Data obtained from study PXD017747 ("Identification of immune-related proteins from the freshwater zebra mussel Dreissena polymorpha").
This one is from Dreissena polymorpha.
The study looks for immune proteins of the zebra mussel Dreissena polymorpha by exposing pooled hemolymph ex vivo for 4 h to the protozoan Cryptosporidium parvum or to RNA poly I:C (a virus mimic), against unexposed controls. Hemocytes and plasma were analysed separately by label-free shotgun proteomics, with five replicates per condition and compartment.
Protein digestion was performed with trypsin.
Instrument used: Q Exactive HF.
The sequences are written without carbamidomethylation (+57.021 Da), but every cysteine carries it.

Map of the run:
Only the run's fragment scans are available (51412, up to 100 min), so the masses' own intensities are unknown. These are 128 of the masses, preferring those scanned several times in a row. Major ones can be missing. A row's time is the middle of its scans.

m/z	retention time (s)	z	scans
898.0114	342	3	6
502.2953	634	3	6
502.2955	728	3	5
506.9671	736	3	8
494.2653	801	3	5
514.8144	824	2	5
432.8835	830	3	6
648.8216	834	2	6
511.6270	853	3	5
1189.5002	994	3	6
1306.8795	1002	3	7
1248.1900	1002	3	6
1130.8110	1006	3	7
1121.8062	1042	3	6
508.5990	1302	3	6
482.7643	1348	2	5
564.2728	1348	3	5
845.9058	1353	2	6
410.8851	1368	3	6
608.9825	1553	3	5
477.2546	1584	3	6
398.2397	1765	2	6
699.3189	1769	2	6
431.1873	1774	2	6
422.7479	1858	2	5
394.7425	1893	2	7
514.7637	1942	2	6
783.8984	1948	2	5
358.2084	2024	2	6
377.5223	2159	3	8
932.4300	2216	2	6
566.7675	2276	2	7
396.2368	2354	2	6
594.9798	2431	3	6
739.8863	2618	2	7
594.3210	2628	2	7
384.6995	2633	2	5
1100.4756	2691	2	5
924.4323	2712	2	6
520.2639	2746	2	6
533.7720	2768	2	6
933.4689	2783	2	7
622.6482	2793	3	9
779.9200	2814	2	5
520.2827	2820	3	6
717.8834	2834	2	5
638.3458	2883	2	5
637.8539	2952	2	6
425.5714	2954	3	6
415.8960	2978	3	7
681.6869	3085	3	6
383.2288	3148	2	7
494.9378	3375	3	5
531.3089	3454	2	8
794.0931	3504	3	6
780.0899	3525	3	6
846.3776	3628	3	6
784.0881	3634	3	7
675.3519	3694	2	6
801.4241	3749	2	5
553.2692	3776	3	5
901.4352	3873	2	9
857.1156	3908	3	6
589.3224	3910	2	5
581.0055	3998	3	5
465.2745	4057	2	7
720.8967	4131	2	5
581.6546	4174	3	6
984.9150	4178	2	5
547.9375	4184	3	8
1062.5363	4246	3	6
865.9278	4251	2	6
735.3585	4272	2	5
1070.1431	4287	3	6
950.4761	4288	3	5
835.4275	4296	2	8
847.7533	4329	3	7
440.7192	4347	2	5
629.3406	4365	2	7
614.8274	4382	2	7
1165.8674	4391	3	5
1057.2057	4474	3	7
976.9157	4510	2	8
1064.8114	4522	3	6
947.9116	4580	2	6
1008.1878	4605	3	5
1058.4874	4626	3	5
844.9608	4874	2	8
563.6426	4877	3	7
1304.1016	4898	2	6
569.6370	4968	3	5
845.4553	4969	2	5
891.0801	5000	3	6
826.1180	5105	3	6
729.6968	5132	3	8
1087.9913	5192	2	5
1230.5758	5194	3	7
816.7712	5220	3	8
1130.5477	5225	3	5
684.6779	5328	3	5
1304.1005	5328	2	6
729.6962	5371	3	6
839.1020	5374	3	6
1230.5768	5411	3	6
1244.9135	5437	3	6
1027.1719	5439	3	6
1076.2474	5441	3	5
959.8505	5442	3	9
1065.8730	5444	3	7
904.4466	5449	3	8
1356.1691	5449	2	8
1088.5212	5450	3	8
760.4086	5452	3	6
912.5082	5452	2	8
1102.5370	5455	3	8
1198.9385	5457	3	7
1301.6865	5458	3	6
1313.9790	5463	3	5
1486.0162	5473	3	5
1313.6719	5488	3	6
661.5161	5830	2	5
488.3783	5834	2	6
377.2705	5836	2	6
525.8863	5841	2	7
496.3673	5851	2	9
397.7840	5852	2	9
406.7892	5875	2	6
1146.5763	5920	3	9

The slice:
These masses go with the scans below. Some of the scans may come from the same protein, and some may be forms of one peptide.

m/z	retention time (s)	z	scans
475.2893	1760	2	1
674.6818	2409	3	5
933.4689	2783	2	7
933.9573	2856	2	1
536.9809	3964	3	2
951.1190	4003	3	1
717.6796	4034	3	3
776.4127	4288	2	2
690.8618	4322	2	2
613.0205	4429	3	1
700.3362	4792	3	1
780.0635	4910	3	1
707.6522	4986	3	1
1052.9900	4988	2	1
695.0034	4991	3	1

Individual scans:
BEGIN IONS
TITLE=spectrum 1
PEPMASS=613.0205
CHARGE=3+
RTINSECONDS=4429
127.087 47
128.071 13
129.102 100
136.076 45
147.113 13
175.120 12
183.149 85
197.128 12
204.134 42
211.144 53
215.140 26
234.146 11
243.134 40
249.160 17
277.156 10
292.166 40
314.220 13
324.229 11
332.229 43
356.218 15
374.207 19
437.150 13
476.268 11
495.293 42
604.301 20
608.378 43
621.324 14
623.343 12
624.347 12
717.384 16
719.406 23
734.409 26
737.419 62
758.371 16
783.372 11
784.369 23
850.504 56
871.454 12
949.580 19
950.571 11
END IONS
Call: not identified

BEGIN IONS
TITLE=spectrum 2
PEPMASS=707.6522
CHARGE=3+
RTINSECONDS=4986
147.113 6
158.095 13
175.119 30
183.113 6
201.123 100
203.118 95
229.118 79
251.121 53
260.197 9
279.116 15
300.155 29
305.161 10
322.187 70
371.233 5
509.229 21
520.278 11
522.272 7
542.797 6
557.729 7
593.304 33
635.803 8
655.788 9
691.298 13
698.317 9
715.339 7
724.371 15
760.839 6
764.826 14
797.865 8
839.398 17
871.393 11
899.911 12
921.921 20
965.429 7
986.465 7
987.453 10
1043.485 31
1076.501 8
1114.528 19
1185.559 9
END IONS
Call: FMTFGNIPVPGVDDAAEFR plus a calcium ion in place of two protons (+37.947 Da), site not determined (prob. 0.90)
From: Myosin motor domain-containing protein (DPMN_026642, A0A9D4RDQ0)
Assigned peaks:
  158.095 y1-NH3
  175.119 y1
  251.121 a2
  279.116 b2
  305.161 y2-NH3
  322.187 y2
  522.272 y4
  557.729 y10^2+
  593.304 y5
  655.788 y12^2+
  691.298 y6-NH3
  760.839 y14-NH3^2+
  797.865 y15^2+
  871.393 y16^2+
  921.921 y17^2+

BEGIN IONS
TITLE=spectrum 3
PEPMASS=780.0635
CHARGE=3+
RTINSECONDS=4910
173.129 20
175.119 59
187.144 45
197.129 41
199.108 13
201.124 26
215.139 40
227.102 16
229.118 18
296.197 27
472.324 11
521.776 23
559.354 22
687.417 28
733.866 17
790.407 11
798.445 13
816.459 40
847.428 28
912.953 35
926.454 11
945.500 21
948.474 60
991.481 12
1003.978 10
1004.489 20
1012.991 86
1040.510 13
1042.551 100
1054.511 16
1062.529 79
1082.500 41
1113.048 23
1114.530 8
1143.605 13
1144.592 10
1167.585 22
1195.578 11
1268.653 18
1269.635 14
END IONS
Call: unknown

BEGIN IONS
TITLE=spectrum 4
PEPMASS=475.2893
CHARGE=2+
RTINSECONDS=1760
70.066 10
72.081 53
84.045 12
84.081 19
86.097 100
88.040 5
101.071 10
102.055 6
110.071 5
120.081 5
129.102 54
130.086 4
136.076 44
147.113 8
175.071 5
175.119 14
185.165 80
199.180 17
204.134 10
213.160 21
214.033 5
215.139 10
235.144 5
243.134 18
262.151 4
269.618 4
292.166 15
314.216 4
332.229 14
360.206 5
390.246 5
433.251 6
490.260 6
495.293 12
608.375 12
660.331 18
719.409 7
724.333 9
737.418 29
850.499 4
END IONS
Call: VIELYKGK (prob. 0.99)
From: Myosin motor domain-containing protein (DPMN_026642, A0A9D4RDQ0)
Assigned peaks:
  72.081 imm V
  84.045 imm E-H2O
  84.081 imm K-NH3
  86.097 imm L/I
  102.055 imm E
  129.102 y1-H2O
  130.086 y1-NH3
  136.076 imm Y
  147.113 y1
  185.165 a2
  204.134 y2
  213.160 b2
  215.139 int. IE-CO
  243.134 int. IE
  292.166 int. YK
  314.216 y3-H2O
  332.229 y3
  360.206 y6-H2O^2+
  495.293 y4
  608.375 y5
  719.409 y6-H2O
  737.418 y6
  850.499 y7

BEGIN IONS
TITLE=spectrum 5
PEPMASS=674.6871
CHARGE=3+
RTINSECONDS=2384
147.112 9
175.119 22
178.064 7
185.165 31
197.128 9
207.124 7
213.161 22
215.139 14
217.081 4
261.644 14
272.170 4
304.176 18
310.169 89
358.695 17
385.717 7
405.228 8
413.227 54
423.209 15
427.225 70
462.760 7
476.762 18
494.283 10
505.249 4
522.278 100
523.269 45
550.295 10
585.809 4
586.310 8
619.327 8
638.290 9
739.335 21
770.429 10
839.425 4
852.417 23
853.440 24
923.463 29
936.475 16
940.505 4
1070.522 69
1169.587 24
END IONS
Call: RHEVPPHVFAITDNAYR (prob. 0.90)
From: Myosin motor domain-containing protein (DPMN_026642, A0A9D4RDQ0)
Assigned peaks:
  175.119 y1
  197.128 int. VP
  215.139 int. IT
  217.081 int. TD
  261.644 b4^2+
  310.169 b5^2+
  358.695 b6^2+
  423.209 b3
  427.225 b7^2+
  476.762 b8^2+
  494.283 a4
  505.249 b4-NH3
  522.278 b4
  523.269 y4
  550.295 b9^2+
  585.809 b10^2+
  619.327 b5
  638.290 y5
  739.335 y6
  852.417 y7
  853.440 b7
  923.463 y8
  1070.522 y9
  1169.587 y10

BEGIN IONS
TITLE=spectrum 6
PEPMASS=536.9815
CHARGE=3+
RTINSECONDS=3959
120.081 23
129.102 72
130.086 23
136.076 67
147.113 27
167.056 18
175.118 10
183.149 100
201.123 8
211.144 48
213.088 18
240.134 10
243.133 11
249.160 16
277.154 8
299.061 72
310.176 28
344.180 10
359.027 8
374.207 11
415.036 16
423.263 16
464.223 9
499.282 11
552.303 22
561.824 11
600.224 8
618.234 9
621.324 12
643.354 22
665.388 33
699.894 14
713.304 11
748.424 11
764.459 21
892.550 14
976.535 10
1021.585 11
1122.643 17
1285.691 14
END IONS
Call: LPIYTEKVIELYK (prob. 0.99)
From: Myosin motor domain-containing protein (DPMN_026642, A0A9D4RDQ0)
Assigned peaks:
  129.102 y1-H2O
  130.086 y1-NH3
  136.076 imm Y
  147.113 y1
  183.149 a2
  211.144 b2
  243.133 int. IE
  249.160 int. IY-CO
  277.154 int. IY
  310.176 y2
  374.207 int. PIY
  423.263 y3
  499.282 y12^3+
  552.303 y4
  561.824 y9^2+
  643.354 y10^2+
  665.388 y5
  699.894 y11^2+
  748.424 y12^2+
  764.459 y6
  892.550 y7
  1021.585 y8
  1122.643 y9

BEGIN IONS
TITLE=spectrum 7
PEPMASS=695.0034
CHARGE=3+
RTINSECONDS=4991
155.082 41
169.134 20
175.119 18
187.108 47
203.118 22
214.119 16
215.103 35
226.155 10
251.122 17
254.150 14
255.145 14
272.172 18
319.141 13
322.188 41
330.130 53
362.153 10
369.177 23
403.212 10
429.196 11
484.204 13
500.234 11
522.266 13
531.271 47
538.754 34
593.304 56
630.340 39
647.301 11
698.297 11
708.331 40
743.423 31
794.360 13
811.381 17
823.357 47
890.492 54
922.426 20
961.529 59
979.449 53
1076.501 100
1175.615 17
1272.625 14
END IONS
Against scan 2, this peptide measures about 37.95 Da lighter. The peaks in common include scan 2's y1, y2, y4 and y5. Moved by the same mass, divided by the ion's charge: scan 2's y10^2+ to 538.754.
Call: FMTFGNIPVPGVDDAAEFR (prob. 0.99)
From: Myosin motor domain-containing protein (DPMN_026642, A0A9D4RDQ0)
Assigned peaks:
  155.082 int. PG
  175.119 y1
  187.108 int. VD-CO
  215.103 int. VD
  251.122 a2
  254.150 int. VPG
  319.141 int. FGN
  322.188 y2
  330.130 int. VDD
  362.153 b3-H2O
  369.177 int. PGVD
  484.204 int. PGVDD
  522.266 y4
  538.754 y10^2+
  593.304 y5
  698.297 b6
  708.331 y6
  794.360 b7-NH3
  811.381 b7
  823.357 y7
  922.426 y8
  979.449 y9
  1076.501 y10
  1272.625 y12

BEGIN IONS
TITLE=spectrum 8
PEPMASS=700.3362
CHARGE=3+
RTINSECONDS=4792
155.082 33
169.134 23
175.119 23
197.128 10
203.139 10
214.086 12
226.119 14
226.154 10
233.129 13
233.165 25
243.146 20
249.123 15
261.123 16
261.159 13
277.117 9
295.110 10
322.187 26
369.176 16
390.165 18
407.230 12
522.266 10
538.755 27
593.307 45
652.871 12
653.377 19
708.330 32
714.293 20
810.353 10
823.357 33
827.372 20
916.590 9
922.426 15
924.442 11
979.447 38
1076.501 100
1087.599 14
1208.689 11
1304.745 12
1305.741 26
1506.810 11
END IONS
Against scan 7, this peptide measures about 16.00 Da heavier. The peaks in common include that scan's y4, y5, y6, y7, y8, y9, y10 and y10^2+. Shifted by that mass: scan 7's b6 to 714.293, b7 to 827.372.
Call: FM(ox)TFGNIPVPGVDDAAEFR (prob. 0.99)
From: Myosin motor domain-containing protein (DPMN_026642, A0A9D4RDQ0)
Assigned peaks:
  155.082 int. PG
  169.134 int. PV-CO
  175.119 y1
  197.128 int. PV
  226.119 y3^2+
  249.123 int. TF
  277.117 int. EF
  295.110 b2
  322.187 y2
  369.176 int. PGVD
  522.266 y4
  538.755 y10^2+
  593.307 y5
  708.330 y6
  714.293 b6
  810.353 b7-NH3
  823.357 y7
  827.372 b7
  922.426 y8
  979.447 y9
  1076.501 y10

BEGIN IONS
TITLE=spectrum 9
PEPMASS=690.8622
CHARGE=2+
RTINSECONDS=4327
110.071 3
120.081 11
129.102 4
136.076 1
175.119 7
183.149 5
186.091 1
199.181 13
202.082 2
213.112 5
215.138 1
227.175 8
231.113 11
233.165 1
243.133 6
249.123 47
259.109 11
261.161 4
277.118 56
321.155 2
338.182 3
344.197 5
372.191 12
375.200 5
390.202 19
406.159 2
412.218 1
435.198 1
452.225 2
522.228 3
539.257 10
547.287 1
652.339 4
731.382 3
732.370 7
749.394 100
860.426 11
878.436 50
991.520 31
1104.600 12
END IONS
Call: EFLIEPISNYR (prob. 0.99)
From: Myosin motor domain-containing protein (DPMN_026642, A0A9D4RDQ0)
Assigned peaks:
  120.081 imm F
  136.076 imm Y
  175.119 y1
  199.181 int. LI-CO
  202.082 int. SN
  215.138 int. IE-CO
  227.175 int. LI
  233.165 int. FL-CO
  243.133 int. IE
  249.123 a2
  259.109 b2-H2O
  261.161 int. FL
  277.118 b2
  321.155 y2-NH3
  338.182 y2
  372.191 b3-H2O
  375.200 y6^2+
  390.202 b3
  412.218 int. PISN
  435.198 y3-NH3
  452.225 y3
  522.228 y4-NH3
  539.257 y4
  652.339 y5
  731.382 y6-H2O
  732.370 y6-NH3
  749.394 y6
  860.426 y7-H2O
  878.436 y7
  991.520 y8
  1104.600 y9

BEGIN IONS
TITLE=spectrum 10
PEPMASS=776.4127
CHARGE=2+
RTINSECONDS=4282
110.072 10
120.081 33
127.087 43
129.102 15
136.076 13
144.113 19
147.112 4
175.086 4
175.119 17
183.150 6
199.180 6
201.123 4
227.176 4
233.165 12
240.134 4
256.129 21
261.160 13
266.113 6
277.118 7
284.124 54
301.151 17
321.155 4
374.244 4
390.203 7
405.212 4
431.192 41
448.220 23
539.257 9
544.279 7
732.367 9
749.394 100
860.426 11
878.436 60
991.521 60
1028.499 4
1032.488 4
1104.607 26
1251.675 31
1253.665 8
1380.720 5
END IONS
Compared with scan 9, this peptide measures about 171.10 Da heavier. The peaks in common include that scan's y1, y4, y6, y7, y8 and y9. Moved by the same mass: that scan's b2 to 448.220 (b3 here).
Call: K(carb)EFLIEPISNYR (prob. 0.85); alternatively other (prob. 0.15)
From: Myosin motor domain-containing protein (DPMN_026642, A0A9D4RDQ0)
Assigned peaks:
  120.081 imm F
  136.076 imm Y
  144.113 a1
  175.119 y1
  199.180 int. LI-CO
  201.123 int. IS
  227.176 int. LI
  233.165 int. FL-CO
  261.160 int. FL
  277.118 int. EF
  284.124 b2-NH3
  301.151 b2
  321.155 y2-NH3
  374.244 int. FLI
  390.203 int. EFL
  431.192 b3-NH3
  448.220 b3
  539.257 y4
  544.279 b4-NH3
  732.367 y6-NH3
  749.394 y6
  860.426 y7-H2O
  878.436 y7
  991.521 y8
  1104.607 y9
  1251.675 y10
  1380.720 y11

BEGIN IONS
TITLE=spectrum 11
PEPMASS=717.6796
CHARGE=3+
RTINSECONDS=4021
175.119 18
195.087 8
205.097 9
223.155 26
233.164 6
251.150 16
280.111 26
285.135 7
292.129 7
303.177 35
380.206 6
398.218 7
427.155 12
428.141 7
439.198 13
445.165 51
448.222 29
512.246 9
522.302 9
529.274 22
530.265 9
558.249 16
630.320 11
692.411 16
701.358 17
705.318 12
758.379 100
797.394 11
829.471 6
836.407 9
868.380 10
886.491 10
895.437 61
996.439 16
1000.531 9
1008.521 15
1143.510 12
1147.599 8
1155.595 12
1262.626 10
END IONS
Call: CFHIFYQFLHGATPEQR (prob. 0.99)
From: Myosin motor domain-containing protein (DPMN_026642, A0A9D4RDQ0)
Assigned peaks:
  175.119 y1
  195.087 int. HG
  223.155 int. HI-CO
  251.150 int. HI
  280.111 a2
  285.135 int. FH
  292.129 int. YQ
  303.177 y2
  398.218 int. FHI
  427.155 b3-H2O
  439.198 int. FYQ
  445.165 b3
  448.222 y8^2+
  512.246 y4-NH3
  529.274 y4
  558.249 b4
  630.320 y5
  701.358 y6
  705.318 b5
  758.379 y7
  797.394 y13^2+
  868.380 b6
  895.437 y8
  996.439 b7
  1008.521 y9
  1143.510 b8
  1155.595 y10

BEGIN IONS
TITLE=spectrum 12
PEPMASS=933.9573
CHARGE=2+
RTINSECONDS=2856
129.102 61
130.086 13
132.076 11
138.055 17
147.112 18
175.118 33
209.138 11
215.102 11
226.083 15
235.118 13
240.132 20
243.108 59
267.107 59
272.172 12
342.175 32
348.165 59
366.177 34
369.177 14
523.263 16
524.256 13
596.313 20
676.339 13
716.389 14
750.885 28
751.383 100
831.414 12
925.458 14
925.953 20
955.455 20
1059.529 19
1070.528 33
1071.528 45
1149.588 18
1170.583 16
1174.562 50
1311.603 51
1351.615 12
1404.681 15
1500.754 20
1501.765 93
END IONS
Call: HEVPPHVFAITDN(deam)AYR (prob. 0.35); alternatively other (prob. 0.65)
From: Myosin motor domain-containing protein (DPMN_026642, A0A9D4RDQ0), if the peptide is right
Assigned peaks:
  175.118 y1
  235.118 int. PH
  267.107 b2
  348.165 b3-H2O
  366.177 b3
  524.256 y4
  751.383 y13^2+
  925.458 prec-NH3^2+
  925.953 prec-NH3^2+ 13C
  1071.528 y9
  1170.583 y10
  1404.681 y12
  1501.765 y13

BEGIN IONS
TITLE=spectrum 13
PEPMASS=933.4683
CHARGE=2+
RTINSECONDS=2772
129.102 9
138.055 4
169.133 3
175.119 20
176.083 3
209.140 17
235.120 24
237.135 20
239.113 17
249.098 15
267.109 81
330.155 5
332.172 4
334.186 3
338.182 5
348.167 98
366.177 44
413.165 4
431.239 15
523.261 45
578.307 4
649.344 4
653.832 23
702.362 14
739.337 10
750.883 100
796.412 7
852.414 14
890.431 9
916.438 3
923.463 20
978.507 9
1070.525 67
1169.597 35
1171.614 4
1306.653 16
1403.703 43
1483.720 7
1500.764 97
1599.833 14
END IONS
Against scan 5, this peptide measures about 156.12 Da lighter. The peaks in common include scan 5's y1, y4, y6, y7, y8, y9 and y10.
Call: HEVPPHVFAITDNAYR (prob. 0.99)
From: Myosin motor domain-containing protein (DPMN_026642, A0A9D4RDQ0)
Assigned peaks:
  175.119 y1
  209.140 int. HV-CO
  235.120 int. PH
  237.135 int. HV
  239.113 a2
  249.098 b2-H2O
  267.109 b2
  332.172 int. PPH
  334.186 int. PHV
  338.182 y2
  348.167 b3-H2O
  366.177 b3
  431.239 int. VPPH
  523.261 y4
  578.307 int. PPHVF
  649.344 int. PPHVFA
  653.832 y11^2+
  702.362 y12^2+
  739.337 y6
  750.883 y13^2+
  796.412 b7
  852.414 y7
  923.463 y8
  1070.525 y9
  1169.597 y10
  1306.653 y11
  1403.703 y12
  1483.720 y13-NH3
  1500.764 y13
  1599.833 y14

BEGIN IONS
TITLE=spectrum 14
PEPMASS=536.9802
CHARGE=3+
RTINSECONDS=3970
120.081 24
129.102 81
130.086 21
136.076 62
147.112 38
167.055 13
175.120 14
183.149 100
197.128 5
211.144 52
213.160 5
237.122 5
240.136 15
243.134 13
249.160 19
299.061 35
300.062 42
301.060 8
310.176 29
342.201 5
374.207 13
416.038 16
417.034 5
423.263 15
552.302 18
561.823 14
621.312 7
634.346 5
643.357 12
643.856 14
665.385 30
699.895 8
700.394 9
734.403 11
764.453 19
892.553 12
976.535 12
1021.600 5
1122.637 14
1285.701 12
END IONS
The same precursor as scan 6 and at about the same time. Recurring here: that scan's y5, y6, y7, y8, y9, y9^2+, y10^2+ and y11^2+.
Call: LPIYTEKVIELYK (prob. 0.99)
From: Myosin motor domain-containing protein (DPMN_026642, A0A9D4RDQ0)
Assigned peaks:
  129.102 y1-H2O
  130.086 y1-NH3
  136.076 imm Y
  147.112 y1
  183.149 a2
  211.144 b2
  213.160 int. VI
  243.134 int. IE
  310.176 y2
  342.201 int. VIE
  374.207 int. PIY
  423.263 y3
  552.302 y4
  561.823 y9^2+
  634.346 y10-H2O^2+
  643.357 y10^2+
  643.856 y10^2+ 13C
  665.385 y5
  699.895 y11^2+
  700.394 y11^2+ 13C
  764.453 y6
  892.553 y7
  1021.600 y8
  1122.637 y9
  1285.701 y10

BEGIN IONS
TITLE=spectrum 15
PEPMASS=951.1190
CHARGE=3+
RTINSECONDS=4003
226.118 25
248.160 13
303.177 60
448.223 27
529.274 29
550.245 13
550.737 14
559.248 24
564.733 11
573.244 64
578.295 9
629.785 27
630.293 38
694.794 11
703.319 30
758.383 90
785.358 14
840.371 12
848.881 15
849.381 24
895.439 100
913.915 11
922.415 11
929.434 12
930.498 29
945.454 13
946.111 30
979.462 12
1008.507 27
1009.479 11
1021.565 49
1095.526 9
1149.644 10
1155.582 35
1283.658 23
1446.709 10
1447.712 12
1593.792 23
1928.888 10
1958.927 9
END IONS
Relative to scan 11, the neutral mass is about 700.32 Da heavier. Shared peaks include scan 11's y2, y4, y7, y8, y8^2+ and y10.
Call: QAESERCFHIFYQFLHGATPEQR (prob. 0.90)
From: Myosin motor domain-containing protein (DPMN_026642, A0A9D4RDQ0)
Assigned peaks:
  303.177 y2
  448.223 y8^2+
  529.274 y4
  564.733 b9-NH3^2+
  573.244 b9^2+
  578.295 y10^2+
  629.785 b10^2+
  703.319 b11^2+
  758.383 y7
  840.371 b13-NH3^2+
  848.881 b13^2+
  849.381 b13^2+ 13C
  895.439 y8
  922.415 b14^2+
  945.454 prec-NH3^3+
  1155.582 y10
  1283.658 y11
  1446.709 y12
  1447.712 y12 13C
  1593.792 y13

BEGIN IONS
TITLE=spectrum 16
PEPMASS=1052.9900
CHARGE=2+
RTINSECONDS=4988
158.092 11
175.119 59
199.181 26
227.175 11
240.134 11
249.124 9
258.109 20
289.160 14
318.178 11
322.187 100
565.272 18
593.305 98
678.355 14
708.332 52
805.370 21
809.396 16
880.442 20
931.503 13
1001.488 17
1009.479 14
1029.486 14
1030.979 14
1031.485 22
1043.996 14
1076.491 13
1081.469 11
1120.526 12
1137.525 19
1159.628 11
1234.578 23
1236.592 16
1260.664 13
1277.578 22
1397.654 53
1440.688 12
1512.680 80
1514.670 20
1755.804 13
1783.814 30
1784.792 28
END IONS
Call: no reliable match

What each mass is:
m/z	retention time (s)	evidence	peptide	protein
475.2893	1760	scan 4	VIELYKGK	Myosin motor domain-containing protein (A0A9D4RDQ0)
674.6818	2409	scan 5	RHEVPPHVFAITDNAYR	Myosin motor domain-containing protein (A0A9D4RDQ0)
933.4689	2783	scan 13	HEVPPHVFAITDNAYR	Myosin motor domain-containing protein (A0A9D4RDQ0)
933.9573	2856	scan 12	HEVPPHVFAITDN(deam)AYR (only a guess)	Myosin motor domain-containing protein (A0A9D4RDQ0), if the peptide is right
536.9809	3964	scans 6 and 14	LPIYTEKVIELYK	Myosin motor domain-containing protein (A0A9D4RDQ0)
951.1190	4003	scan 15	QAESERCFHIFYQFLHGATPEQR	Myosin motor domain-containing protein (A0A9D4RDQ0)
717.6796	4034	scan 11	CFHIFYQFLHGATPEQR	Myosin motor domain-containing protein (A0A9D4RDQ0)
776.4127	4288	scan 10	K(carb)EFLIEPISNYR	Myosin motor domain-containing protein (A0A9D4RDQ0)
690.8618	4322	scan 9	EFLIEPISNYR	Myosin motor domain-containing protein (A0A9D4RDQ0)
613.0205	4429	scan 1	no label	-
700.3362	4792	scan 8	FM(ox)TFGNIPVPGVDDAAEFR	Myosin motor domain-containing protein (A0A9D4RDQ0)
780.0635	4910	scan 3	no label	-
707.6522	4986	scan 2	FMTFGNIPVPGVDDAAEFR plus a calcium ion in place of two protons (+37.947 Da), site not determined	Myosin motor domain-containing protein (A0A9D4RDQ0)
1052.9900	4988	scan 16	no label	-
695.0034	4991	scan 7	FMTFGNIPVPGVDDAAEFR	Myosin motor domain-containing protein (A0A9D4RDQ0)

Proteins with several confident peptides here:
- Scans 2, 4, 5, 6, 7, 8, 9, 10, 11, 13, 14 and 15: 9 peptides of Myosin motor domain-containing protein (DPMN_026642, A0A9D4RDQ0). These scans cover residues 16-30, 32-48 and 175-228 of its 1856 residues. Scan 12 may belong here too.